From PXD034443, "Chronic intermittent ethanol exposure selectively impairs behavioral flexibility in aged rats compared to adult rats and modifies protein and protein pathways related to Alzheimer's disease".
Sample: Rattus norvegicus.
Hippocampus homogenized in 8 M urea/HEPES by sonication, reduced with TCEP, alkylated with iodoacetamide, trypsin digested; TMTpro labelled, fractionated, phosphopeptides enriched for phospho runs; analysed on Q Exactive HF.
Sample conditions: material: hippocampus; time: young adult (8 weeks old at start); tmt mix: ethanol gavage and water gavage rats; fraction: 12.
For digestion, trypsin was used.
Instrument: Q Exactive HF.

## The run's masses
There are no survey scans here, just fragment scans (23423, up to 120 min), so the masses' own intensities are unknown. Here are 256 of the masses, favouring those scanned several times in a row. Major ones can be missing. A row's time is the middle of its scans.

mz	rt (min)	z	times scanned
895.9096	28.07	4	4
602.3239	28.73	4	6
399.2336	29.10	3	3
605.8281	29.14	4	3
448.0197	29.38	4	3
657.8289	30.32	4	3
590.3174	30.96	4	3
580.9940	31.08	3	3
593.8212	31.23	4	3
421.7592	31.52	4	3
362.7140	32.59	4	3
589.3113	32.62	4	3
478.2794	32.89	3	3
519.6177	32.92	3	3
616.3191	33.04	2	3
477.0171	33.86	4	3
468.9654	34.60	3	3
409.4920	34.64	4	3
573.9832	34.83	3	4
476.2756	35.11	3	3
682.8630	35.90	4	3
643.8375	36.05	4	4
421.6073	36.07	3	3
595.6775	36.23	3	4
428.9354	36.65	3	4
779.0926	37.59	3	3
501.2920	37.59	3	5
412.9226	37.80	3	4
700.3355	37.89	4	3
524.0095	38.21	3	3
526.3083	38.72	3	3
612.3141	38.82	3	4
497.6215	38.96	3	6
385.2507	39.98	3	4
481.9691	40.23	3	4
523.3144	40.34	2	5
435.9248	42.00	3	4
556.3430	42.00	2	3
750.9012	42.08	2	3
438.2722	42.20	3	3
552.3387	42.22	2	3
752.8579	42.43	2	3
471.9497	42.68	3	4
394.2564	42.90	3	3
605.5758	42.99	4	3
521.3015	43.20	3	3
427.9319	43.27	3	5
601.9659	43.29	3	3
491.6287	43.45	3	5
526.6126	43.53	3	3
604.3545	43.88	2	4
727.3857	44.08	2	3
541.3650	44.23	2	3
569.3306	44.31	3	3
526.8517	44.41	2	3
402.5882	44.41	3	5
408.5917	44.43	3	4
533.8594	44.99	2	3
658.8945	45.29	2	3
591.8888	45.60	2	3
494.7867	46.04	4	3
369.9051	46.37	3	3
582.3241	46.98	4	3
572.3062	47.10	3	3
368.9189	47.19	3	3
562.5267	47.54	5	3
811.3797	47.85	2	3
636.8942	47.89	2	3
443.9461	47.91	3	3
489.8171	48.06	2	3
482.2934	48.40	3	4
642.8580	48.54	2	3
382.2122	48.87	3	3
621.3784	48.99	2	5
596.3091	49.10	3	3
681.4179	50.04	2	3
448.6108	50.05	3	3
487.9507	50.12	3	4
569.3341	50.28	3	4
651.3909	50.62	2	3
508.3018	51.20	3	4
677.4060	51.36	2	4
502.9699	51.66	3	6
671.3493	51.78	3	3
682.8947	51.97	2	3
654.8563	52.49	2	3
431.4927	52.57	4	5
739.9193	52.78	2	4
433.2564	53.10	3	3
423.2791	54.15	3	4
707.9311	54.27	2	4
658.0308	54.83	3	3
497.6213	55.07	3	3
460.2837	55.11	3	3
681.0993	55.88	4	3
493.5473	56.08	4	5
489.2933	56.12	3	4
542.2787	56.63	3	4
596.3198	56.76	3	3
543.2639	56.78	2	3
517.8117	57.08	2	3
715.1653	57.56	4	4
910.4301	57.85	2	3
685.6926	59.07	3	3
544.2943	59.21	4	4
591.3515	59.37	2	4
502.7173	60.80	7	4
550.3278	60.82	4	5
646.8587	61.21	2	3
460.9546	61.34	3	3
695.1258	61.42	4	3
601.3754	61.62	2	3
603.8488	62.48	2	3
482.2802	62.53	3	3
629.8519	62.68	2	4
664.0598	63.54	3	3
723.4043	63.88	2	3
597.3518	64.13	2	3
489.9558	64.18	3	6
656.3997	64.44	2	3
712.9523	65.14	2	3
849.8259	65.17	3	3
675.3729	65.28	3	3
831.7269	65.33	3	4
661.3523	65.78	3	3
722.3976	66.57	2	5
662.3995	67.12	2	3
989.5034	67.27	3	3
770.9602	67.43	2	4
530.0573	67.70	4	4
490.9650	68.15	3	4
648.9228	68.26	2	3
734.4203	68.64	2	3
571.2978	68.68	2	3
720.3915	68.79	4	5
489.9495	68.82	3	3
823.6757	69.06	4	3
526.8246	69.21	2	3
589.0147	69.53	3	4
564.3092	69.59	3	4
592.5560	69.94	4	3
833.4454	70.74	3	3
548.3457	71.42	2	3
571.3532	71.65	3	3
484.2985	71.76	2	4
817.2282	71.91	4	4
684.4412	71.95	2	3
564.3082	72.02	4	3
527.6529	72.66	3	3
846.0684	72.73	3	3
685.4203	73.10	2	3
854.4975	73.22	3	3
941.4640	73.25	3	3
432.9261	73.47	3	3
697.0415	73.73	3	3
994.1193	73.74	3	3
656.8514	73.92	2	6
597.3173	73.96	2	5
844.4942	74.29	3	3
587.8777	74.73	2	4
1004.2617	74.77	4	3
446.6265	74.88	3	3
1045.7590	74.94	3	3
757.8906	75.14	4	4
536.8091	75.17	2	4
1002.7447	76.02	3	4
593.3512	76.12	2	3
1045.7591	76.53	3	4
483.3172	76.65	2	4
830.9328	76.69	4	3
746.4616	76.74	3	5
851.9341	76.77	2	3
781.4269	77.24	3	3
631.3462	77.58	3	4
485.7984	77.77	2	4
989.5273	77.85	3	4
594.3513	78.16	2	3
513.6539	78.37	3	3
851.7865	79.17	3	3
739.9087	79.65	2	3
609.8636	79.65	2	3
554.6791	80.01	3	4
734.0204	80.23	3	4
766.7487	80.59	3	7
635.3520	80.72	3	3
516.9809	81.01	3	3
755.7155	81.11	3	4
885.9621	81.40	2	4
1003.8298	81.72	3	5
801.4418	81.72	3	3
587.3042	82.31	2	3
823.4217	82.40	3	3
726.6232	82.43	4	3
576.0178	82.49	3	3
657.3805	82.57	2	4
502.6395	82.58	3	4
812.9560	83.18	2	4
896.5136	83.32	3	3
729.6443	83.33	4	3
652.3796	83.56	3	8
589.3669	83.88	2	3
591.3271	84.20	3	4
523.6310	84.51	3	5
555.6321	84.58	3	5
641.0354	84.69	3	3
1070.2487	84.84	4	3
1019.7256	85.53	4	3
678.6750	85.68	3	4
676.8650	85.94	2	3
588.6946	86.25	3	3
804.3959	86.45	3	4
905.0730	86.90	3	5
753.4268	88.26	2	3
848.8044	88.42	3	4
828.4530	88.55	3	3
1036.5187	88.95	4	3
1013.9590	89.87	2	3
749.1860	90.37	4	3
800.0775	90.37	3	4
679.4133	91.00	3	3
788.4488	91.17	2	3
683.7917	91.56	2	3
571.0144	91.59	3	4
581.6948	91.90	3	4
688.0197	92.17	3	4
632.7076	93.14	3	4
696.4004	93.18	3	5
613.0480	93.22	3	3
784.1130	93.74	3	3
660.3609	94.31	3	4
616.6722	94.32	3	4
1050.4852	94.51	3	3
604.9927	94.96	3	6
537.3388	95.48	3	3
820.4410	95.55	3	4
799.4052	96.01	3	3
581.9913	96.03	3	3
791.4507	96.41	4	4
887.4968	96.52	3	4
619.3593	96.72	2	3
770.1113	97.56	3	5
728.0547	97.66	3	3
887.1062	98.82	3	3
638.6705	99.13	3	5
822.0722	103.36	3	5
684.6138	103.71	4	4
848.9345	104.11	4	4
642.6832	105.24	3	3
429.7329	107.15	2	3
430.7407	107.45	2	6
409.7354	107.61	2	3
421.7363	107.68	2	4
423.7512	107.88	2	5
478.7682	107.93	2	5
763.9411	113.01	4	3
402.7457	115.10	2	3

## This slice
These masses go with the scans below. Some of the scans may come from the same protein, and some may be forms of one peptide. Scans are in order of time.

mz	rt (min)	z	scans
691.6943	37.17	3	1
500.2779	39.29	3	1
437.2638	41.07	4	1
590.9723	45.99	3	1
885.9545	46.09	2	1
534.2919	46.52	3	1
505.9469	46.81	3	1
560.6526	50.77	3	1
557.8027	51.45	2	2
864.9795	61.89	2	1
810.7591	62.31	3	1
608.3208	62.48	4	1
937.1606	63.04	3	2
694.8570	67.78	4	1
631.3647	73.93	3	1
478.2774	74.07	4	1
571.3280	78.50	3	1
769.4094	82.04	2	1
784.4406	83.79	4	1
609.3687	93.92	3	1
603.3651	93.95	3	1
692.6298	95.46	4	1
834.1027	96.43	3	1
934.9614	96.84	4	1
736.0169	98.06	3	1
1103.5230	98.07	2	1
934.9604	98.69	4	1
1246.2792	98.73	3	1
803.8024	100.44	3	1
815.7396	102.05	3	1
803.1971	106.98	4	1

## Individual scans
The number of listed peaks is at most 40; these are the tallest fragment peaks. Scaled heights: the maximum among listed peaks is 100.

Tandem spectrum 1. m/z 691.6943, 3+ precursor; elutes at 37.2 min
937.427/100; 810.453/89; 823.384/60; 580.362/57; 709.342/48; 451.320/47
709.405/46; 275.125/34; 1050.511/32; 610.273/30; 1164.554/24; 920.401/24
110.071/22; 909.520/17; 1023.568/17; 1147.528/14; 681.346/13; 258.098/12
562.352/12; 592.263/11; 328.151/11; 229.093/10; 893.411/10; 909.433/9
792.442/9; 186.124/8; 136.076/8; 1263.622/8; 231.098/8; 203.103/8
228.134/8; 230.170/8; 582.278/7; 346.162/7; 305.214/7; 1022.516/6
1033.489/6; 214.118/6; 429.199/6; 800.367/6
Top hit: HHATYVNNLNVTEEK[TMTpro]
Reliability: confident
Source protein: Superoxide dismutase [Mn], mitochondrial (Sod2, P07895)
Peak labels:
937.43  b8+
810.45  y4+
823.38  b7+
580.36  y2+
709.34  b6+
451.32  y1+
709.41  y3+
275.13  b2+
1050.51  b9+
610.27  b5+
1164.55  b10+
920.40  b8-NH3+
110.07  Imm-H
909.52  y5+
1023.57  y6+
1147.53  b10-NH3+
681.35  a6+
562.35  y2-H2O+
592.26  b5-H2O+
328.15  b3-H2O+
229.09  int NN
909.43  a8+
792.44  y4-H2O+
186.12  int VN-CO
136.08  Imm-Y
1263.62  b11+
231.10  int TE
203.10  int TE-CO
228.13  int NL
582.28  a5+
346.16  b3+
305.21  cleaved tag
1022.52  a9+
1033.49  b9-NH3+
214.12  int VN
429.20  b4-H2O+

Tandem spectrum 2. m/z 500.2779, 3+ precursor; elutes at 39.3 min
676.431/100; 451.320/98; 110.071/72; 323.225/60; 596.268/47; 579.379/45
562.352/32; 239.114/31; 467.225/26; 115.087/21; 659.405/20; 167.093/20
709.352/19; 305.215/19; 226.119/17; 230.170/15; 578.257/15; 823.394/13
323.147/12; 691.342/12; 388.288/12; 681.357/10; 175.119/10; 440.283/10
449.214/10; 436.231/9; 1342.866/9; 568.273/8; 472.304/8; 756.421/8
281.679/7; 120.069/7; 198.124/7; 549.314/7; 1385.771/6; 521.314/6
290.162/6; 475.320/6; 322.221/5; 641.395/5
Top hit: HTLDELNPQK[TMTpro]
Reliability: confident
Source protein: 5'-AMP-activated protein kinase catalytic subunit alpha-1 (Prkaa1, P54645)
Peak labels:
676.43  y3+
451.32  y1+
110.07  Imm-H
596.27  b5+
579.38  y2+
562.35  y2-NH3+
239.11  b2+
467.23  b4+
659.41  y3-NH3+
709.35  b6+
305.22  cleaved tag
226.12  int PQ
578.26  b5-H2O+
823.39  b7+
691.34  b6-H2O+
681.36  a6+
449.21  b4-H2O+
568.27  a5+
281.68  y2-NH3++
198.12  int PQ-CO

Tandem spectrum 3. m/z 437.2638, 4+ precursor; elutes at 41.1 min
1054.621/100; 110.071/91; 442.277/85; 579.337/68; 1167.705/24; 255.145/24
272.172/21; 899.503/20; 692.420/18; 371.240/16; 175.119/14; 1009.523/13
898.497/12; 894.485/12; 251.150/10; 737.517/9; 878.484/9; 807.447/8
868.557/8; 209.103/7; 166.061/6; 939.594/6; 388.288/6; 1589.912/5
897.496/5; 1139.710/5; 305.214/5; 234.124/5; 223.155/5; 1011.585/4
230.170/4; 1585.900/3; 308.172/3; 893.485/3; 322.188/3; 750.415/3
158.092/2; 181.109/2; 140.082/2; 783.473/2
Top hit: [TMTpro]-K[TMTpro]MADLHAVPR
Reliability: confident
Source protein: Dihydropyrimidinase-related protein 3 (Dpysl3, Q62952)
Peak labels:
1054.62  b4+
110.07  Imm-H
442.28  y4+
579.34  y5+
1167.71  b5+
255.15  y2-NH3+
272.17  y2+
692.42  y6+
371.24  y3+
175.12  y1+
1009.52  y9+
251.15  int LH
737.52  b1+
878.48  y8+
807.45  y7+
868.56  b2+
209.10  int HA
939.59  b3+
1139.71  a5+
305.21  cleaved tag
223.16  int LH-CO
308.17  int HAV
322.19  int LHA
158.09  y1-NH3+
181.11  int HA-CO

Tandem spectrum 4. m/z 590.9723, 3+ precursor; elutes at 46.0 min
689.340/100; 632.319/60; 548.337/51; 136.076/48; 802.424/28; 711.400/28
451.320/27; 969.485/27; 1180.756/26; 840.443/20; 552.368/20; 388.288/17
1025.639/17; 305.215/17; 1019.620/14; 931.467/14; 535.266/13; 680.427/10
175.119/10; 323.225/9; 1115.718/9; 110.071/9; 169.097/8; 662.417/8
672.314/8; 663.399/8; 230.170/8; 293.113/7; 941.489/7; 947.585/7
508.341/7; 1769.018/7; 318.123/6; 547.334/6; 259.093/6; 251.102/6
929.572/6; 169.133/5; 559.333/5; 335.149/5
Top hit: K[TMTpro]DYEEIGPSIC[Carbamidomethyl]R
Reliability: confident
Source protein: Actin-related protein 3 (Actr3, Q4V7C7)
Peak labels:
689.34  y6+
632.32  y5+
548.34  b2+
136.08  Imm-Y
802.42  y7+
711.40  b3+
969.49  b5+
840.44  b4+
305.22  cleaved tag
931.47  y8+
535.27  y4+
175.12  y1+
672.31  y6-NH3+
293.11  int YE
941.49  a5+
318.12  y2-NH3+
259.09  int EE
335.15  y2+

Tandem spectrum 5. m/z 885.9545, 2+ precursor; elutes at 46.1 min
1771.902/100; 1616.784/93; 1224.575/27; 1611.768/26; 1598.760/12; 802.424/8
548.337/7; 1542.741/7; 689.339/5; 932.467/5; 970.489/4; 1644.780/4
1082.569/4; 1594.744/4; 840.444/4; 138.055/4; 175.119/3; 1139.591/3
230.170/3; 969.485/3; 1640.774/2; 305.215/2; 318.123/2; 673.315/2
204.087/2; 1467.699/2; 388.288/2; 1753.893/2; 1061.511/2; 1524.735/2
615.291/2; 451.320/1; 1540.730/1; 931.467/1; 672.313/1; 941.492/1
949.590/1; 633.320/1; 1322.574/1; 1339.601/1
The same neutral mass as scan 4, in a different charge state and at about the same time. A modification may sit on another residue here, which would move the fragments between the two sites. Shared peaks include that scan's b2+, b4+, b5+, y1+, y6+, y7+ and y8+.
Top hit: [TMTpro]-KDYEEIGPSIC[Carbamidomethyl]R
Reliability: likely
Next best: K[TMTpro]DYEEIGPSIC[Carbamidomethyl]R (unlikely)
The doubt is over which residue is modified.
Source protein: Actin-related protein 3 (Actr3, Q4V7C7)
Peak labels (first sequence):
802.42  y7+
548.34  b2+
689.34  y6+
1082.57  b6+
840.44  b4+
175.12  y1+
1139.59  b7+
969.49  b5+
305.22  cleaved tag
318.12  y2-NH3+
615.29  y5-NH3+
931.47  y8+
672.31  y6-NH3+
941.49  a5+

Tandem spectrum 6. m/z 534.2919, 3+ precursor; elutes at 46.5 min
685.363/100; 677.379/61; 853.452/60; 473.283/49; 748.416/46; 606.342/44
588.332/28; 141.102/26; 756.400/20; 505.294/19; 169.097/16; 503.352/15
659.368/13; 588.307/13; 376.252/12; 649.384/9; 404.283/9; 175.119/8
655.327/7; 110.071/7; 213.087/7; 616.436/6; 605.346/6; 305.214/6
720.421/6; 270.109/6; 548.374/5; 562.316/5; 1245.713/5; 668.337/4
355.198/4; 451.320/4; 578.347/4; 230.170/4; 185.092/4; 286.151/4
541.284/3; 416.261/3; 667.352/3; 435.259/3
Top hit: [TMTpro]-AETAAPAPDGLAGR
Reliability: confident
Source protein: Protein C-mannosyl-transferase DPY19L1 (Dpy19l1, D4AD75)
Peak labels:
685.36  y7+
677.38  b4+
853.45  y9+
473.28  y5+
748.42  b5+
606.34  b3+
588.33  b3-H2O+
141.10  int AP-CO
756.40  y8+
505.29  b2+
169.10  int AP
659.37  b4-H2O+
588.31  y6+
376.25  b1+
649.38  a4+
175.12  y1+
213.09  int PD
305.21  cleaved tag
720.42  a5+
270.11  int PDG
668.34  y7-NH3+
578.35  a3+
185.09  int PD-CO
286.15  y3-NH3+
416.26  y4+
667.35  y7-H2O+

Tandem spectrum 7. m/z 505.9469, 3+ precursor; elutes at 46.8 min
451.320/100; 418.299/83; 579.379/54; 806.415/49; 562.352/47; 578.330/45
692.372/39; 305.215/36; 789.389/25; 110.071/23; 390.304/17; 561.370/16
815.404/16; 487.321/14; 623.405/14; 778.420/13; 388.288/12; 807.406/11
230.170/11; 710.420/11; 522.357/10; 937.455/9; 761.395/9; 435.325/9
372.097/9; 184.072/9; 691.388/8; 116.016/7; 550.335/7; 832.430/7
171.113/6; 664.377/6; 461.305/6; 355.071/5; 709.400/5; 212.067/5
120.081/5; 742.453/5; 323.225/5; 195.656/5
Top hit: [TMTpro]-LC[Carbamidomethyl]NNMQK[TMTpro]
Reliability: confident
Source protein: Spliceosome associated factor 3, U4/U6 recycling protein (Sart3, D3ZAS8)
Peak labels:
451.32  y1+
418.30  b1+
579.38  y2+
806.42  b4+
562.35  y2-NH3+
578.33  b2+
692.37  b3+
305.22  cleaved tag
789.39  b4-NH3+
390.30  a1+
561.37  y2-H2O+
778.42  a4+
710.42  y3+
937.46  b5+
550.34  a2+
664.38  a3+

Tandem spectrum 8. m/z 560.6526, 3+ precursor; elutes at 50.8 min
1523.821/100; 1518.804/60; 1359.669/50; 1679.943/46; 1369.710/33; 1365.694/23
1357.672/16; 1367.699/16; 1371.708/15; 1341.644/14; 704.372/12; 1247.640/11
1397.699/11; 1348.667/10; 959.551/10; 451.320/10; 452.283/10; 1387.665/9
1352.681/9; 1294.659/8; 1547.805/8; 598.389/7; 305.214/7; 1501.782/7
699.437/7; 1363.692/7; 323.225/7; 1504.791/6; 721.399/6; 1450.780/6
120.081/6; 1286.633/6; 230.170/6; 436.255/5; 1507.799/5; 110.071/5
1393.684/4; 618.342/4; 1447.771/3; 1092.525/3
Top hit: [TMTpro]-MERPYTFK[TMTpro]
Reliability: probable
Source protein: E3 ubiquitin-protein ligase NEDD4 (Nedd4, Q62940)
Peak labels:
1679.94  precursor+
704.37  b3-NH3+
959.55  y5+
451.32  y1+
598.39  y2+
305.21  cleaved tag
699.44  y3+
721.40  b3+
120.08  Imm-F
436.26  b1+

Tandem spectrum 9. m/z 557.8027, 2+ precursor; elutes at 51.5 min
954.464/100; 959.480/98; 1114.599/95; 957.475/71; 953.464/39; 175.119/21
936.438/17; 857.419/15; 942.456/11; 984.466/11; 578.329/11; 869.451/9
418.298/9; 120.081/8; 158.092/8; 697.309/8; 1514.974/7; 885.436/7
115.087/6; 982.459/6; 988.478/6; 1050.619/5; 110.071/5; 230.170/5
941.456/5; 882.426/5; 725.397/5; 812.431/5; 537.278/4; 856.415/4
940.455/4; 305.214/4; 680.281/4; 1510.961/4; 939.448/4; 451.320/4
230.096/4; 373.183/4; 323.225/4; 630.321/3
Top hit: [TMTpro]-LC[Carbamidomethyl]FSGAR
Reliability: probable
Source protein: Asc-type amino acid transporter 1 (Slc7a10, P63116)
Peak labels:
1114.60  precursor+
175.12  y1+
578.33  b2+
869.45  b5+
418.30  b1+
120.08  Imm-F
158.09  y1-NH3+
697.31  y6+
725.40  b3+
812.43  b4+
537.28  y5+
305.21  cleaved tag
680.28  y6-NH3+
373.18  y4-NH3+

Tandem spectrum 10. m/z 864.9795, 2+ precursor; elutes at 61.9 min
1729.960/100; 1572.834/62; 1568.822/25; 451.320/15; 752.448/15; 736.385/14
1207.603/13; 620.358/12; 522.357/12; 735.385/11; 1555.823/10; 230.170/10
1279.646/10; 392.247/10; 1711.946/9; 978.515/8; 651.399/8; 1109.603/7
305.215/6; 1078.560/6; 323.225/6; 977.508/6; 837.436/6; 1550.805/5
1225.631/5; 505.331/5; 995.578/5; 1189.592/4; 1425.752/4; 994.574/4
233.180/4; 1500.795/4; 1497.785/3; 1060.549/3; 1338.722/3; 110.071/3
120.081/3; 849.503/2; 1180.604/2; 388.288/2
Top hit: [TMTpro]-SIDDEITEAK[TMTpro]
Reliability: confident
Source protein: 5'-AMP-activated protein kinase catalytic subunit alpha-1 (Prkaa1, P54645)
Peak labels:
451.32  y1+
752.45  y4+
1207.60  b8+
620.36  b3+
522.36  y2+
735.39  b4+
392.25  b1+
651.40  y3+
1109.60  y7+
305.22  cleaved tag
1078.56  b7+
977.51  b6+
505.33  b2+
995.58  y6+ M+1
1189.59  b8-H2O+
994.57  y6+
1060.55  b7-H2O+

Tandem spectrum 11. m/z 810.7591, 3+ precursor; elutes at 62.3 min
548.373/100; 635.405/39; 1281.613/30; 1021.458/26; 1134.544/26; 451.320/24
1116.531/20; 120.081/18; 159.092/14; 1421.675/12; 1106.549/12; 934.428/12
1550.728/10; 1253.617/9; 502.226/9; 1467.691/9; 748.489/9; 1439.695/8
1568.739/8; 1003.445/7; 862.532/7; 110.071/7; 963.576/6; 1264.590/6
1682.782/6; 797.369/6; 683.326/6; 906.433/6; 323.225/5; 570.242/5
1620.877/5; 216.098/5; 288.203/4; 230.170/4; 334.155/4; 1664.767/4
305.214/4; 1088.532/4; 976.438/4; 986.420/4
Top hit: FNGGGHINHSIFWTNLSPK[TMTpro]
Reliability: confident
Source protein: Superoxide dismutase [Mn], mitochondrial (Sod2, P07895)
Peak labels:
548.37  y2+
635.41  y3+
1281.61  b12+
1021.46  b10+
1134.54  b11+
451.32  y1+
1116.53  b11-H2O+
120.08  Imm-F
159.09  Imm-W
1106.55  a11+
934.43  b9+
1550.73  b14-H2O+
1253.62  a12+
502.23  b10-H2O++
1467.69  b13+
748.49  y4+
1439.70  a13+
1568.74  b14+
1003.45  b10-H2O+
862.53  y5+
110.07  Imm-H
963.58  y6+
1264.59  b12-NH3+
1682.78  b15+
797.37  b8+
683.33  b7+
906.43  a9+
570.24  b6+
216.10  int TN
334.16  int FW
1664.77  b15-H2O+
305.21  cleaved tag

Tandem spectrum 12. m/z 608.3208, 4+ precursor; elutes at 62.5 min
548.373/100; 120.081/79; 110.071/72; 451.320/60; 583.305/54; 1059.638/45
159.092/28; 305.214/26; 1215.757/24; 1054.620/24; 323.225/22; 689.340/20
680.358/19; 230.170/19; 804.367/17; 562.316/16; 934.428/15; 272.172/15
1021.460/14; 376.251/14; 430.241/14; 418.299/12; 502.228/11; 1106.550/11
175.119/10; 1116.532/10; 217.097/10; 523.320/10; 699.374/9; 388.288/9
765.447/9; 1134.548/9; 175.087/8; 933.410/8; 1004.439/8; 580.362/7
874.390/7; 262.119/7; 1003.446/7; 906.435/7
The same neutral mass as scan 11, in a different charge state and at about the same time. Shared peaks include that scan's b9+, b10+, b11+, y1+ and y2+.
Top hit: FNGGGHINHSIFWTNLSPK[TMTpro]
Reliability: probable
Source protein: Superoxide dismutase [Mn], mitochondrial (Sod2, P07895)
Peak labels:
548.37  y2+
120.08  Imm-F
110.07  Imm-H
451.32  y1+
159.09  Imm-W
305.21  cleaved tag
934.43  b9+
1021.46  b10+
502.23  b10-H2O++
1106.55  a11+
1116.53  b11-H2O+
1134.55  b11+
1004.44  b10-NH3+
262.12  b2+
1003.45  b10-H2O+
906.44  a9+

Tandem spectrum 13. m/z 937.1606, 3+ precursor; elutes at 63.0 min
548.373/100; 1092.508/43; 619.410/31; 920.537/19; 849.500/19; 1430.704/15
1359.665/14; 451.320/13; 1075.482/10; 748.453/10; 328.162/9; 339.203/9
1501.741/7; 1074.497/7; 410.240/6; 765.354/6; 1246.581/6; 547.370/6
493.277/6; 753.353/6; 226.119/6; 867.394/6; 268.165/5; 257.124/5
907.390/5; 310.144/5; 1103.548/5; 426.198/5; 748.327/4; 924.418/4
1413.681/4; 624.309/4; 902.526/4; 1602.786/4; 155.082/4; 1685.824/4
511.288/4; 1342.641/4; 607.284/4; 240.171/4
Top hit: QGAAPQAENGPAPGLAATTSVATEAPK[TMTpro]
Reliability: confident
Source protein: Spliceosome associated factor 3, U4/U6 recycling protein (Sart3, D3ZAS8)
Peak labels:
548.37  y2+
1092.51  b12+
619.41  y3+
920.54  y6+
849.50  y5+
1430.70  b16+
1359.67  b15+
451.32  y1+
1075.48  b12-NH3+
748.45  y4+
328.16  b4+
339.20  int APGL
1501.74  b17+
1074.50  b12-H2O+
410.24  int PGLAA
1246.58  b14+
753.35  b8+
226.12  int PQ
867.39  b9+
268.17  int PGL
257.12  b3+
907.39  b10-NH3+
426.20  int PQAE
924.42  b10+
1413.68  b16-NH3+
624.31  b7+
902.53  y6-H2O+
1602.79  b18+
155.08  int GP
1685.82  b19-H2O+
511.29  int PGLAAT
1342.64  b15-NH3+
607.28  b7-NH3+

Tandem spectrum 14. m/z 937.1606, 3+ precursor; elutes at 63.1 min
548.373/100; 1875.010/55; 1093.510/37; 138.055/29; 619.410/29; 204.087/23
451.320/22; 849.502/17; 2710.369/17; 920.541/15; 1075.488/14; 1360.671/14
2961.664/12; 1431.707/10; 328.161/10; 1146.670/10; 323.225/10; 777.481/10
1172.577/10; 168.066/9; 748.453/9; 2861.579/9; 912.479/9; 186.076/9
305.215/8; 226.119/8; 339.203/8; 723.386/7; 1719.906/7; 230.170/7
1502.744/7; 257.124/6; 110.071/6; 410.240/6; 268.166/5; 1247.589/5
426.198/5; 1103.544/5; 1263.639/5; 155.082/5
The same precursor as scan 13 and at about the same time. Recurring here: that scan's b3+, b4+, y1+, y2+, y3+, y4+, y5+ and y6+.
Top hit: QGAAPQAENGPAPGLAATTSVATEAPK[TMTpro]
Reliability: probable
Source protein: Spliceosome associated factor 3, U4/U6 recycling protein (Sart3, D3ZAS8)
Peak labels:
548.37  y2+
619.41  y3+
451.32  y1+
849.50  y5+
920.54  y6+
1075.49  b12-NH3+
328.16  b4+
748.45  y4+
305.22  cleaved tag
226.12  int GPA
339.20  int APGL
257.12  b3+
410.24  int PGLAA
268.17  int PGL
426.20  int PQAE

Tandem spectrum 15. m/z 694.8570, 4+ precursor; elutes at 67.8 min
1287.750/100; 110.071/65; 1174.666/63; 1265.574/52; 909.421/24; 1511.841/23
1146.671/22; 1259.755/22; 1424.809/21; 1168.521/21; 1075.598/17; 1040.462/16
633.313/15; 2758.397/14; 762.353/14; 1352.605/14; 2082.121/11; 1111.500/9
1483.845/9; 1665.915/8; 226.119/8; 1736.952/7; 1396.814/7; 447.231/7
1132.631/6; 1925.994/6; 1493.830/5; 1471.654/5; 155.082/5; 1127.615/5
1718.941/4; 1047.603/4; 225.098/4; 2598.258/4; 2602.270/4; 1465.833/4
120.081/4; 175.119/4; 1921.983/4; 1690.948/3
Top hit: [TMTpro]-NFRPAGGAVLHSPGAMFEWGSQR
Reliability: confident
Source protein: Protein rogdi homolog (Rogdi, Q4V7D2)
Peak labels:
1287.75  b10+
110.07  Imm-H
1174.67  b9+
1265.57  y11+
909.42  y7+
1511.84  b12+
1146.67  a9+
1259.76  a10+
1424.81  b11+
1168.52  y10+
1075.60  b8+
1040.46  y8+
633.31  y5+
762.35  y6+
1352.61  y12+
1111.50  y9+
1483.85  a12+
1665.92  b14+
226.12  int PAG
1736.95  b15+
1396.81  a11+
447.23  y4+
1493.83  b12-H2O+
1471.65  y13-H2O+
155.08  int PG
1718.94  b15-H2O+
1047.60  a8+
225.10  int HS
120.08  Imm-F
175.12  y1+

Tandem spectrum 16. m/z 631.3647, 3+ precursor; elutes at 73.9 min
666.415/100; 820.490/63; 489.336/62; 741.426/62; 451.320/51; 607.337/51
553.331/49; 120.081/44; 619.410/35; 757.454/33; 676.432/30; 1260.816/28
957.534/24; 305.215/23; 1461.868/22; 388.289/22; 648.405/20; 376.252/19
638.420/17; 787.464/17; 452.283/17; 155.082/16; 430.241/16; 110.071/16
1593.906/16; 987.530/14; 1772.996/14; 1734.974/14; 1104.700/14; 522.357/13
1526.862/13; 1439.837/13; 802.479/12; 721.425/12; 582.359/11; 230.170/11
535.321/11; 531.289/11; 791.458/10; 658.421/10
Top hit: [TMTpro]-FTLPGPSTE[Dehydrated]GPAK[TMTpro]
Reliability: unlikely
Next best: [TMTpro]-FTLPGPST[Dehydrated]EGPAK[TMTpro] (unlikely); [TMTpro]-FTLPGPS[Dehydrated]TEGPAK[TMTpro] (unlikely)
The doubt is over which residue is modified.
Source protein: Protein rogdi homolog (Rogdi, Q4V7D2)
Peak labels (first sequence):
666.42  b3+
820.49  b5+
451.32  y1+
553.33  b2+
120.08  Imm-F
619.41  y3+
676.43  y4+
957.53  y7-H2O+
305.22  cleaved tag
648.41  b3-H2O+
638.42  a3+
787.46  y5+
452.28  b1+
155.08  int PG
522.36  y2+
802.48  b5-H2O+
535.32  b2-H2O+
658.42  y4-H2O+

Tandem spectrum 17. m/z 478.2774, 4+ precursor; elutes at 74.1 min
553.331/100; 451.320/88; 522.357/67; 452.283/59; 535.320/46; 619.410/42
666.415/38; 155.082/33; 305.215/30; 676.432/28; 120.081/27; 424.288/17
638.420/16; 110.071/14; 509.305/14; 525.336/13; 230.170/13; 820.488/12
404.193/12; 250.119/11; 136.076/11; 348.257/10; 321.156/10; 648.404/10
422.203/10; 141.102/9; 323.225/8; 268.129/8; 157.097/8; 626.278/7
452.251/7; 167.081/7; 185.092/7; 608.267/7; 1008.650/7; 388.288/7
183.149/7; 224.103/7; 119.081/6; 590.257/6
Top hit: [TMTpro]-FTLPGPSTEGPAK[TMTpro]
Reliability: confident
Source protein: Protein rogdi homolog (Rogdi, Q4V7D2)
Peak labels:
553.33  b2+
451.32  y1+
522.36  y2+
452.28  b1+
535.32  b2-H2O+
619.41  y3+
666.42  b3+
155.08  int PG
305.22  cleaved tag
676.43  y4+
120.08  Imm-F
424.29  a1+
638.42  a3+
525.34  a2+
820.49  b5+
648.40  b3-H2O+
157.10  int PS-CO
167.08  int PS-H2O
185.09  int PS

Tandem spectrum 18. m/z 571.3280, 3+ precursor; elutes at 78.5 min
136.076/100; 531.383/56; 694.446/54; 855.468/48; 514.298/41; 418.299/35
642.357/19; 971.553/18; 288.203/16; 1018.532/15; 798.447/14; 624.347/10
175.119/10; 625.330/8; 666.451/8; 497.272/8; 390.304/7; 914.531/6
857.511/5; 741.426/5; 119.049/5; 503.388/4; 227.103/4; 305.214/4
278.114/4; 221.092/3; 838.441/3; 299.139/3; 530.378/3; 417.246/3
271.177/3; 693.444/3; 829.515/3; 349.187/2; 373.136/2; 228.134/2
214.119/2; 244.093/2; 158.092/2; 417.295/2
Top hit: [TMTpro]-LIYYGGVQPEIR
Reliability: confident
Source protein: Small G protein signaling modulator 1 (Sgsm1, A0A8I6A6E1)
Peak labels:
136.08  Imm-Y
531.38  b2+
694.45  b3+
855.47  y8+
514.30  y4+
418.30  b1+
642.36  y5+
971.55  b6+
288.20  y2+
1018.53  y9+
798.45  y7+
624.35  y5-H2O+
175.12  y1+
625.33  y5-NH3+
666.45  a3+
497.27  y4-NH3+
390.30  a1+
914.53  b5+
857.51  b4+
741.43  y6+
503.39  a2+
227.10  int PE
305.21  cleaved tag
278.11  int YGG
221.09  int YG
838.44  y8-NH3+
417.25  y3+
271.18  y2-NH3+
829.52  a4+
228.13  int VQ
214.12  int GGV
158.09  y1-NH3+

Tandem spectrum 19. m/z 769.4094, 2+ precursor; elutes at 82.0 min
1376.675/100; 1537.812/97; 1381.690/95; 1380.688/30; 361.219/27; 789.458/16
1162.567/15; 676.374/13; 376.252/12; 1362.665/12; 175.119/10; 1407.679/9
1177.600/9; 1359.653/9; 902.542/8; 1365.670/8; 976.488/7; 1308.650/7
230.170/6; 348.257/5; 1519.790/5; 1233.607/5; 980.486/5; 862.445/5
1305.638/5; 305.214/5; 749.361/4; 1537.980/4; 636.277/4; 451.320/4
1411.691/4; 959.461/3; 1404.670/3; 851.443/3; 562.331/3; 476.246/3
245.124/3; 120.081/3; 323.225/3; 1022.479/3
Top hit: [TMTpro]-AWNLIC[Carbamidomethyl]DVSR
Reliability: confident
Source protein: Arginine--tRNA ligase, cytoplasmic (Rars1, P40329)
Peak labels:
1537.81  precursor+
361.22  y3+
789.46  b4+
1162.57  y9+
676.37  b3+
376.25  b1+
175.12  y1+
1177.60  b7+
902.54  b5+
976.49  y8+
348.26  a1+
862.45  y7+
305.21  cleaved tag
749.36  y6+
636.28  y5+
959.46  y8-NH3+
562.33  b2+
476.25  y4+
245.12  y2-NH3+

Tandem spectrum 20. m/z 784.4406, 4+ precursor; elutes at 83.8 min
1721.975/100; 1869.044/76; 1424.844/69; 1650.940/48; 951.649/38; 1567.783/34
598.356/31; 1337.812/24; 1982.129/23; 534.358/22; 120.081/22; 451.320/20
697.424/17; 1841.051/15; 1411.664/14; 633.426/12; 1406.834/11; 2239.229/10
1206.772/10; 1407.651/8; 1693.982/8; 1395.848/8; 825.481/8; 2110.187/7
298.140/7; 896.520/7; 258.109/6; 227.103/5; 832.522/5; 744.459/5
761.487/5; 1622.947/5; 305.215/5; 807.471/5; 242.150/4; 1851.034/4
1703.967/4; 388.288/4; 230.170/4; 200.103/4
Top hit: [TMTpro]-TLK[TMTpro]PGTMSPEAFLQEAQVM[Oxidation]K[TMTpro]
Reliability: confident
Source protein: Proto-oncogene tyrosine-protein kinase Src (Src, Q9WUD9)
Peak labels:
1721.98  b11+
1869.04  b12+
1424.84  b8+
1650.94  b10+
951.65  b3+
598.36  y2+
1337.81  b7+
1982.13  b13+
534.36  y2-CH4SO+
120.08  Imm-F
451.32  y1+
697.42  y3+
1841.05  a12+
633.43  y3-CH4SO+
1406.83  b8-H2O+
2239.23  b15+
1206.77  b6+
1693.98  a11+
825.48  y4+
2110.19  b14+
298.14  int PEA
896.52  y5+
258.11  int QE
227.10  int PE
832.52  y5-CH4SO+
761.49  y4-CH4SO+
1622.95  a10+
305.22  cleaved tag
807.47  y4-H2O+
242.15  int LQ
1851.03  b12-H2O+
1703.97  b11-H2O+
200.10  int AQ

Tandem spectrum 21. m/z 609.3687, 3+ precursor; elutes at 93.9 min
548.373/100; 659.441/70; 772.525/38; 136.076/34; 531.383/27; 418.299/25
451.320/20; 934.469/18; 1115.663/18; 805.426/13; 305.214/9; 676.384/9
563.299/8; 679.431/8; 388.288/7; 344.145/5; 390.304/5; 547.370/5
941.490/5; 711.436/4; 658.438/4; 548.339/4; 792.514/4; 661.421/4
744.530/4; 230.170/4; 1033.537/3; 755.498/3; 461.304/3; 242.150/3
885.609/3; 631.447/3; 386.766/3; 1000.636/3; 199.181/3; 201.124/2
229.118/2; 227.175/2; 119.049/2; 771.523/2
Top hit: [TMTpro]-IIQLLDDYPK[TMTpro]
Reliability: confident
Source protein: Large ribosomal subunit protein uL10 (Rplp0, P19945)
Peak labels:
548.37  y2+
659.44  b3+
772.53  b4+
136.08  Imm-Y
531.38  b2+
418.30  b1+
451.32  y1+
1115.66  b7+
305.21  cleaved tag
344.15  int LDD
390.30  a1+
941.49  y5+
711.44  y3+
744.53  a4+
755.50  b4-NH3+
242.15  int IQ
885.61  b5+
631.45  a3+
1000.64  b6+
199.18  int LL-CO
201.12  int LD-CO
229.12  int LD
227.18  int LL

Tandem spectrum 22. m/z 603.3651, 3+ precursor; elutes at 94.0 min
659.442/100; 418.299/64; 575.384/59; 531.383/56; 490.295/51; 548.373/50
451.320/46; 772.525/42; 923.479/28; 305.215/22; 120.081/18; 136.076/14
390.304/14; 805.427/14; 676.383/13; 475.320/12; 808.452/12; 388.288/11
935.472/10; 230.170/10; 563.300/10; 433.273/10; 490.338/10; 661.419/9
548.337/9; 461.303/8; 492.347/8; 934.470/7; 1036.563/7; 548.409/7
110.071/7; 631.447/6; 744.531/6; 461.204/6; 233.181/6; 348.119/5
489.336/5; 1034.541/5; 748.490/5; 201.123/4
Compared with scan 21, this peptide measures about 18.01 Da lighter. The peaks in common include that scan's b1+, b2+, b3+, b4+, y1+ and y2+. Shifted by that mass: that scan's y5+ to 923.48.
Top hit: [TMTpro]-IIQLLDD[Dehydrated]YPK[TMTpro]
Reliability: likely
Next best: [TMTpro]-IIQLLD[Dehydrated]DYPK[TMTpro] (unlikely)
The doubt is over which residue is modified.
Source protein: Large ribosomal subunit protein uL10 (Rplp0, P19945)
Peak labels (first sequence):
659.44  b3+
418.30  b1+
531.38  b2+
548.37  y2+
451.32  y1+
772.53  b4+
923.48  y5+
305.22  cleaved tag
136.08  Imm-Y
390.30  a1+
808.45  y4+
1036.56  y6+
631.45  a3+
744.53  a4+

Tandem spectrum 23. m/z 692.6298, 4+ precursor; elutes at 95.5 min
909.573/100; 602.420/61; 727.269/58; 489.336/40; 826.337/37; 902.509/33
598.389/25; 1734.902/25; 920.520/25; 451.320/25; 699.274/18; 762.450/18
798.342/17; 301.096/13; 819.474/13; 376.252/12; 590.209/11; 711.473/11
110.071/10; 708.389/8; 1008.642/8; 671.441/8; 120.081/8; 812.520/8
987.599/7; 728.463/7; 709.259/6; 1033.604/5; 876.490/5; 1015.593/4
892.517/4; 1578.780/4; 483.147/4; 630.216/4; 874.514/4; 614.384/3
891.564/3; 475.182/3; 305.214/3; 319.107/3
Top hit: [TMTpro]-ALLC[Carbamidomethyl]GTLPFDDDHVPTLFK[TMTpro]
Reliability: confident
Source protein: 5'-AMP-activated protein kinase catalytic subunit alpha-1 (Prkaa1, P54645)
Peak labels:
909.57  y5+
602.42  b3+
727.27  int PFDDDH
489.34  b2+
902.51  b6-H2O+
598.39  y2+
1734.90  y12+
920.52  b6+
451.32  y1+
762.45  b4+
301.10  int C[Carbamidomethyl]GT-H2O
819.47  b5+
376.25  b1+
590.21  int PFDDD
711.47  y3+
110.07  Imm-H
1008.64  y6+
120.08  Imm-F
812.52  y4+
1033.60  b7+
1015.59  b7-H2O+
483.15  int DDDH
891.56  y5-H2O+
475.18  int PFDD
305.21  cleaved tag
319.11  int C[Carbamidomethyl]GT

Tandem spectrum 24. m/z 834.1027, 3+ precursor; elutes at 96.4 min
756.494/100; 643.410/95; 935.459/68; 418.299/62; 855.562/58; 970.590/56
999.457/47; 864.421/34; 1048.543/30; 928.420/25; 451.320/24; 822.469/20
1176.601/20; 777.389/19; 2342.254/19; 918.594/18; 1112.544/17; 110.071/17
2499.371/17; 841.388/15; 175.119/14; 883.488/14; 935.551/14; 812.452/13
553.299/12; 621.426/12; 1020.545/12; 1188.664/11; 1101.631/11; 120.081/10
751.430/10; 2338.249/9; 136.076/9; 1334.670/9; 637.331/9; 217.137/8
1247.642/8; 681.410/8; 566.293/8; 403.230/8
Top hit: [TMTpro]-LPQLVDMSAQIASGM[Oxidation]AYVER via the M+1 peak
Reliability: confident
Source protein: Proto-oncogene tyrosine-protein kinase Src (Src, Q9WUD9)
Peak labels:
756.49  b4+
643.41  b3+
935.46  y9-CH4SO+
418.30  b1+
855.56  b5+
970.59  b6+
999.46  y9+
864.42  y8-CH4SO+
1048.54  y10-CH4SO+
928.42  y8+
1176.60  y11-CH4SO+
777.39  y7-CH4SO+
1112.54  y10+
841.39  y7+
175.12  y1+
553.30  int PQLVD
1188.66  b8+
1101.63  b7+
136.08  Imm-Y
1334.67  y13-CH4SO+
637.33  y5+
1247.64  y12-CH4SO+
566.29  y4+
403.23  y3+

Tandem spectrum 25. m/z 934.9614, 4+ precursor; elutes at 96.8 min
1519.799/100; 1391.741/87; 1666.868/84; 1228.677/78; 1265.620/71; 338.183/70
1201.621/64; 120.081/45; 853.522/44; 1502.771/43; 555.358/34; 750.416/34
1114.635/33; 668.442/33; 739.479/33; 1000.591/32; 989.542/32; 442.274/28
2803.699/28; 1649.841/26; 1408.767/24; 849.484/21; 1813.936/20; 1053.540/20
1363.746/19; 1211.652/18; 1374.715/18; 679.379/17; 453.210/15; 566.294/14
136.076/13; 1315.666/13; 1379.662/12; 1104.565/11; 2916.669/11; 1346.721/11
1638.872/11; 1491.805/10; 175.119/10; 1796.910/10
Top hit: [TMTpro]-HILANFNNYQFFIGENMNPDGM[Oxidation]VALLDYR
Reliability: confident
Source protein: Translationally-controlled tumor protein (Tpt1, P63029)
Peak labels:
1519.80  b10+
1391.74  b9+
1666.87  b11+
1228.68  b8+
1265.62  y11+
338.18  y2+
1201.62  y11-CH4SO+
120.08  Imm-F
853.52  b5+
1502.77  b10-NH3+
555.36  b2+
750.42  y6+
1114.64  b7+
668.44  b3+
739.48  b4+
1000.59  b6+
989.54  y9-CH4SO+
442.27  b1+
1649.84  b11-NH3+
849.48  y7+
1813.94  b12+
1053.54  y9+
1363.75  a9+
1211.65  b8-NH3+
1374.72  b9-NH3+
679.38  y5+
453.21  y3+
566.29  y4+
136.08  Imm-Y
1315.67  y12-CH4SO+
1379.66  y12+
1104.57  y10-CH4SO+
1638.87  a11+
1491.81  a10+
175.12  y1+
1796.91  b12-NH3+

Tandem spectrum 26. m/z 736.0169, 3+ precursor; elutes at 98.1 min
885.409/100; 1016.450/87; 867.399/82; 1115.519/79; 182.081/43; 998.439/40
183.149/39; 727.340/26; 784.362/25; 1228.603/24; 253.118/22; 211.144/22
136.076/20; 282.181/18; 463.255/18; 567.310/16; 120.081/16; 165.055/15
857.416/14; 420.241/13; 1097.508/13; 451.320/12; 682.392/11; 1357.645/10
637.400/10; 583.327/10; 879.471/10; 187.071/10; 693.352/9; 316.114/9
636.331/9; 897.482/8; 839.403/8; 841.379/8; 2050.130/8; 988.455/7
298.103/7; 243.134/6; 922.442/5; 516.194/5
Top hit: [TMTpro]-DFC[Carbamidomethyl]GTMVIEGEEAPIAY
Reliability: confident
Source protein: Amine oxidase [flavin-containing] B (Maob, P19643)
Peak labels:
885.41  b5+
1016.45  b6+
867.40  b5-H2O+
1115.52  b7+
182.08  y1+
998.44  b6-H2O+
183.15  int PI-CO
727.34  b3+
784.36  b4+
1228.60  b8+
253.12  y2+
211.14  int PI
136.08  Imm-Y
282.18  int API
463.26  y4+
567.31  b2+
120.08  Imm-F
857.42  a5+
420.24  b1+
1097.51  b7-H2O+
1357.65  b9+
187.07  int EG
316.11  int EGE
988.46  a6+
298.10  int EGE-H2O
243.13  int IE

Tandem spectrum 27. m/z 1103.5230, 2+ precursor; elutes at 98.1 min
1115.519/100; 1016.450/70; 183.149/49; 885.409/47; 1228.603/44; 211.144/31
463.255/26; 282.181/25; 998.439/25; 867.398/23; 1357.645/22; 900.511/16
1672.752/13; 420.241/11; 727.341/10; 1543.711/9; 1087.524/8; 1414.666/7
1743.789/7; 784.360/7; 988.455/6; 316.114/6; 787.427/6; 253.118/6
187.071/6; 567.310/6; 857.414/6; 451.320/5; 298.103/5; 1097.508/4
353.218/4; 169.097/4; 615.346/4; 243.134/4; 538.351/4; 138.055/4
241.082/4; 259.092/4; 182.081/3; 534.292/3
The same neutral mass as scan 26, at another charge and at about the same time. The peaks in common include scan 26's b5+, b6+, b7+, b8+, b9+, y1+, y2+ and y4+.
Top hit: [TMTpro]-DFC[Carbamidomethyl]GTMVIEGEEAPIAY
Reliability: confident
Source protein: Amine oxidase [flavin-containing] B (Maob, P19643)
Peak labels:
1115.52  b7+
1016.45  b6+
183.15  int PI-CO
885.41  b5+
1228.60  b8+
211.14  int PI
463.26  y4+
282.18  int API
998.44  b6-H2O+
867.40  b5-H2O+
1357.65  b9+
1672.75  b12+
420.24  b1+
727.34  b3+
1543.71  b11+
1087.52  a7+
1414.67  b10+
1743.79  b13+
784.36  b4+
988.46  a6+
316.11  int EGE
253.12  y2+
187.07  int EG
567.31  b2+
857.41  a5+
298.10  int EGE-H2O
1097.51  b7-H2O+
353.22  int APIA
169.10  int AP
243.13  int IE
241.08  int EE-H2O
259.09  int EE
182.08  y1+
534.29  y5+

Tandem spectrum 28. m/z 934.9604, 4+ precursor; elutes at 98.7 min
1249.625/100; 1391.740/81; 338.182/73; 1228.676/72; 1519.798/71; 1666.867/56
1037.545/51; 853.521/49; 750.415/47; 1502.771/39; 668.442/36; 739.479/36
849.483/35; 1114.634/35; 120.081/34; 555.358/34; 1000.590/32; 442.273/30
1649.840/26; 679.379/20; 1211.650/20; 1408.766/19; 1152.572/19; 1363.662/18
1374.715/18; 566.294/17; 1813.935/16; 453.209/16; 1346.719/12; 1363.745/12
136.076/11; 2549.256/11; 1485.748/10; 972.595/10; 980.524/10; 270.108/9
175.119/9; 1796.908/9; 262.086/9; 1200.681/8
The same precursor as scan 25, but 2 min later. A modification may sit on another residue here, which would move the fragments between the two sites. The peaks in common include that scan's b12+, y1+, y2+, y3+, y4+, y5+, y6+ and y7+.
Top hit: [TMTpro]-HILANFNNYQFFIGENM[Oxidation]NPDGMVALLDYR
Reliability: confident
Source protein: Translationally-controlled tumor protein (Tpt1, P63029)
Peak labels:
1249.63  y11+
1391.74  b9+
338.18  y2+
1228.68  b8+
1519.80  b10+
1666.87  b11+
1037.55  y9+
853.52  b5+
750.42  y6+
1502.77  b10-NH3+
668.44  b3+
739.48  b4+
849.48  y7+
1114.63  b7+
120.08  Imm-F
555.36  b2+
1000.59  b6+
442.27  b1+
1649.84  b11-NH3+
679.38  y5+
1211.65  b8-NH3+
1152.57  y10+
1363.66  y12+
1374.72  b9-NH3+
566.29  y4+
1813.94  b12+
453.21  y3+
1363.75  a9+
136.08  Imm-Y
972.60  a6+
980.52  y8+
270.11  int PDG
175.12  y1+
1796.91  b12-NH3+
262.09  int NM[Oxidation]
1200.68  a8+

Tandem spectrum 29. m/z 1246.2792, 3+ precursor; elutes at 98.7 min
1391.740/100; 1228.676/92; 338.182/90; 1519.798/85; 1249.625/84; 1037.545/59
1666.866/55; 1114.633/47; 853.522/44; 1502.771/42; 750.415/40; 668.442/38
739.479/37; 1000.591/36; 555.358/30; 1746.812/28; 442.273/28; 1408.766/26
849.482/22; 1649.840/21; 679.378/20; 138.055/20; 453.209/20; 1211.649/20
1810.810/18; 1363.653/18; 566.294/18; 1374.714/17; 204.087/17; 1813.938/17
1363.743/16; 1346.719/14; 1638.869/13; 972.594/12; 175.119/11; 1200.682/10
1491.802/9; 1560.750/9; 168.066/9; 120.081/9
The same neutral mass as scan 25, in a different charge state, but 2 min later. A modification may sit on another residue here, which would move the fragments between the two sites. Recurring here: that scan's b12+, y1+, y2+, y3+, y4+, y5+, y6+ and y7+.
Top hit: [TMTpro]-HILANFNNYQFFIGENM[Oxidation]NPDGMVALLDYR
Reliability: confident
Source protein: Translationally-controlled tumor protein (Tpt1, P63029)
Peak labels:
1391.74  b9+
1228.68  b8+
338.18  y2+
1519.80  b10+
1249.63  y11+
1037.55  y9+
1666.87  b11+
1114.63  b7+
853.52  b5+
1502.77  b10-NH3+
750.42  y6+
668.44  b3+
739.48  b4+
1000.59  b6+
555.36  b2+
1746.81  y16-CH4SO+
442.27  b1+
849.48  y7+
1649.84  b11-NH3+
679.38  y5+
453.21  y3+
1211.65  b8-NH3+
1810.81  y16+
566.29  y4+
1374.71  b9-NH3+
1813.94  b12+
1363.74  a9+
1638.87  a11+
972.59  a6+
175.12  y1+
1200.68  a8+
1491.80  a10+
1560.75  y14-CH4SO+
120.08  Imm-F

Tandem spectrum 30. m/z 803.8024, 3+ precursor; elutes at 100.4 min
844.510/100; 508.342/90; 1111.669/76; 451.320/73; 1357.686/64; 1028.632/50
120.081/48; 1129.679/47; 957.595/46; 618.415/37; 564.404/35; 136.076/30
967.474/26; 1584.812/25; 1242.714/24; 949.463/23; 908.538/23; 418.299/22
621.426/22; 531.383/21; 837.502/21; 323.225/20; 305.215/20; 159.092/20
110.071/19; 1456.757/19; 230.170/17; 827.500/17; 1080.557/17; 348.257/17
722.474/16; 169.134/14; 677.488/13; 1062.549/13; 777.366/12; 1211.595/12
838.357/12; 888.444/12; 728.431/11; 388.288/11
Top hit: [TMTpro]-LISPELATMIQADTLGK[TMTpro]
Reliability: confident
Source protein: Microtubule-actin crosslinking factor 1 (Macf1, A0A8I6AAP8)
Peak labels:
844.51  b5+
508.34  y2+
1111.67  b8-H2O+
451.32  y1+
1028.63  b7+
1129.68  b8+
957.60  b6+
618.42  b3+
1242.71  b9-H2O+
908.54  y6+
418.30  b1+
621.43  y3+
531.38  b2+
837.50  y5+
305.22  cleaved tag
722.47  y4+

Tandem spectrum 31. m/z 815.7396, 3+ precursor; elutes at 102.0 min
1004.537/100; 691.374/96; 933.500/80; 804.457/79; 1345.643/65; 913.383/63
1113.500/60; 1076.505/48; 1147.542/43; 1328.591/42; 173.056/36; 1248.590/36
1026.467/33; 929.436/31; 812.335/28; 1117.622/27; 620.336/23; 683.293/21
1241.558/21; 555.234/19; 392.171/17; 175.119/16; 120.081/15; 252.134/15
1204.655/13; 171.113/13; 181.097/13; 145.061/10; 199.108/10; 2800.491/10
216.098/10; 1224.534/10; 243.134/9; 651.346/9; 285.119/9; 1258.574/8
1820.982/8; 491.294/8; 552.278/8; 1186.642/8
Top hit: [TMTpro]-WEALEALSQSLTEQYGC[Carbamidomethyl]R
Reliability: confident
Source protein: Family with sequence similarity 98, member C (Fam98c, F1LQ27)
Peak labels:
1004.54  b6+
691.37  b3+
933.50  b5+
804.46  b4+
913.38  y7+
1113.50  y9+
1328.59  y11+
1026.47  y8+
812.34  y6+
1117.62  b7+
620.34  b2+
683.29  y5+
1241.56  y10+
555.23  y4+
392.17  y3+
175.12  y1+
1204.66  b8+
216.10  int SQ
1224.53  y10-NH3+
243.13  int LE
491.29  b1+
1186.64  b8-H2O+

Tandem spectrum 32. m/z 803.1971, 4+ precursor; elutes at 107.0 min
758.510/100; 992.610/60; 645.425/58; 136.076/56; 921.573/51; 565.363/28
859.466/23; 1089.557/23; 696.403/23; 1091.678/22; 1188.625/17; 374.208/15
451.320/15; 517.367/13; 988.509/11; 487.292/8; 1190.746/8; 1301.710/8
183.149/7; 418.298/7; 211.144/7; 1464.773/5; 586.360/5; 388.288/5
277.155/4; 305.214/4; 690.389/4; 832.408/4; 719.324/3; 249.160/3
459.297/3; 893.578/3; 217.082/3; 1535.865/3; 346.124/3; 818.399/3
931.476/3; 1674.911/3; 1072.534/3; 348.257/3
Top hit: [TMTpro]-LVQLYAVVSEEPIYIVTEYMNK[TMTpro]
Reliability: confident
Source protein: Proto-oncogene tyrosine-protein kinase Src (Src, Q9WUD9) (or a close relative)
Peak labels:
758.51  b4+
992.61  b6+
645.43  b3+
136.08  Imm-Y
921.57  b5+
565.36  y2+
859.47  y4+
1089.56  y6+
696.40  y3+
1091.68  b7+
1188.63  y7+
374.21  int PIY
451.32  y1+
517.37  b2+
988.51  y5+
487.29  int PIYI
1190.75  b8+
1301.71  y8+
183.15  int PI-CO
418.30  b1+
211.14  int PI
1464.77  y9+
586.36  int PIYIV
277.16  int LY
305.21  cleaved tag
249.16  int LY-CO
893.58  a5+
217.08  int SE
1535.87  b11+
346.12  int SEE
1674.91  y11+
1072.53  y6-NH3+

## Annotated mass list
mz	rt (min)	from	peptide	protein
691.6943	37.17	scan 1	HHATYVNNLNVTEEK[TMTpro]	Sod2
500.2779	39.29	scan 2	HTLDELNPQK[TMTpro]	Prkaa1
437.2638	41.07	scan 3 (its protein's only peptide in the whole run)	[TMTpro]-K[TMTpro]MADLHAVPR	Dpysl3 (rests on one peptide)
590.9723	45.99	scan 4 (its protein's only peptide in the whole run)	K[TMTpro]DYEEIGPSIC[Carbamidomethyl]R	Actr3 (rests on one peptide)
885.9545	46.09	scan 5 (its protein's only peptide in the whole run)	[TMTpro]-KDYEEIGPSIC[Carbamidomethyl]R (site uncertain)	Actr3 (rests on one peptide)
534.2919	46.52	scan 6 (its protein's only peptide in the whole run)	[TMTpro]-AETAAPAPDGLAGR	Dpy19l1 (rests on one peptide)
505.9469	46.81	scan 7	[TMTpro]-LC[Carbamidomethyl]NNMQK[TMTpro]	Sart3
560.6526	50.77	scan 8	[TMTpro]-MERPYTFK[TMTpro]	Nedd4
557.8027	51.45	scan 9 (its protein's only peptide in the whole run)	[TMTpro]-LC[Carbamidomethyl]FSGAR	Slc7a10 (rests on one peptide)
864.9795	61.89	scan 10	[TMTpro]-SIDDEITEAK[TMTpro]	Prkaa1
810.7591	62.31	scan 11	FNGGGHINHSIFWTNLSPK[TMTpro]	Sod2
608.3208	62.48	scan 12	FNGGGHINHSIFWTNLSPK[TMTpro]	Sod2
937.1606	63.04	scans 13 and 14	QGAAPQAENGPAPGLAATTSVATEAPK[TMTpro]	Sart3
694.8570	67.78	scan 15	[TMTpro]-NFRPAGGAVLHSPGAMFEWGSQR	Rogdi
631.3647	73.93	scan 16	[TMTpro]-FTLPGPSTE[Dehydrated]GPAK[TMTpro] (site uncertain)	Rogdi
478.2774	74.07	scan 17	[TMTpro]-FTLPGPSTEGPAK[TMTpro]	Rogdi
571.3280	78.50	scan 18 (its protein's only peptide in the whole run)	[TMTpro]-LIYYGGVQPEIR	Sgsm1 (rests on one peptide)
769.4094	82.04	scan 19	[TMTpro]-AWNLIC[Carbamidomethyl]DVSR	Rars1
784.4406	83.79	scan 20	[TMTpro]-TLK[TMTpro]PGTMSPEAFLQEAQVM[Oxidation]K[TMTpro]	Src
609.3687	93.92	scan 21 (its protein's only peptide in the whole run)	[TMTpro]-IIQLLDDYPK[TMTpro]	Rplp0 (rests on one peptide)
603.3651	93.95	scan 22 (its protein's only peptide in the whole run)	[TMTpro]-IIQLLDD[Dehydrated]YPK[TMTpro] (site uncertain)	Rplp0 (rests on one peptide)
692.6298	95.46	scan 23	[TMTpro]-ALLC[Carbamidomethyl]GTLPFDDDHVPTLFK[TMTpro]	Prkaa1
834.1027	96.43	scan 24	[TMTpro]-LPQLVDMSAQIASGM[Oxidation]AYVER via the M+1 peak	Src
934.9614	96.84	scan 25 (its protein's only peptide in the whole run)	[TMTpro]-HILANFNNYQFFIGENMNPDGM[Oxidation]VALLDYR	Tpt1 (rests on one peptide)
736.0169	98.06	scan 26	[TMTpro]-DFC[Carbamidomethyl]GTMVIEGEEAPIAY	Maob
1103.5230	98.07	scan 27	[TMTpro]-DFC[Carbamidomethyl]GTMVIEGEEAPIAY	Maob
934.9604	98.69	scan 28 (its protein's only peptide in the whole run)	[TMTpro]-HILANFNNYQFFIGENM[Oxidation]NPDGMVALLDYR	Tpt1 (rests on one peptide)
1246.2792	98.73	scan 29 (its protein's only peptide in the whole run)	[TMTpro]-HILANFNNYQFFIGENM[Oxidation]NPDGMVALLDYR	Tpt1 (rests on one peptide)
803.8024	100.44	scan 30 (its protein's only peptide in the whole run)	[TMTpro]-LISPELATMIQADTLGK[TMTpro]	Macf1 (rests on one peptide)
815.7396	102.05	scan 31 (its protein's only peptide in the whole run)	[TMTpro]-WEALEALSQSLTEQYGC[Carbamidomethyl]R	Fam98c (rests on one peptide)
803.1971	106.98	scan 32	[TMTpro]-LVQLYAVVSEEPIYIVTEYMNK[TMTpro]	Src (or a close relative)

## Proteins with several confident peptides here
- Scans 1, 11 and 12: 2 peptides of Superoxide dismutase [Mn], mitochondrial (Sod2, P07895). These scans cover residues 54-68 and 90-108 of its 222 residues.
- Scans 2, 10 and 23: 3 peptides of 5'-AMP-activated protein kinase catalytic subunit alpha-1 (Prkaa1, P54645). These scans cover residues 217-235, 387-396 and 476-485 of its 559 residues.
- Scans 7, 13 and 14: 2 peptides of Spliceosome associated factor 3, U4/U6 recycling protein (Sart3, D3ZAS8). These scans cover residues 502-508 and 939-965 of its 978 residues.
- Scans 15, 16 and 17: 2 peptides of Protein rogdi homolog (Rogdi, Q4V7D2). These scans cover residues 45-57 and 216-238 of its 287 residues.
- Scans 20, 24 and 32: 3 peptides of Proto-oncogene tyrosine-protein kinase Src (Src, Q9WUD9). These scans cover residues 299-318, 325-346 and 363-382 of its 536 residues. 1 of the peptides could also come from a close relative.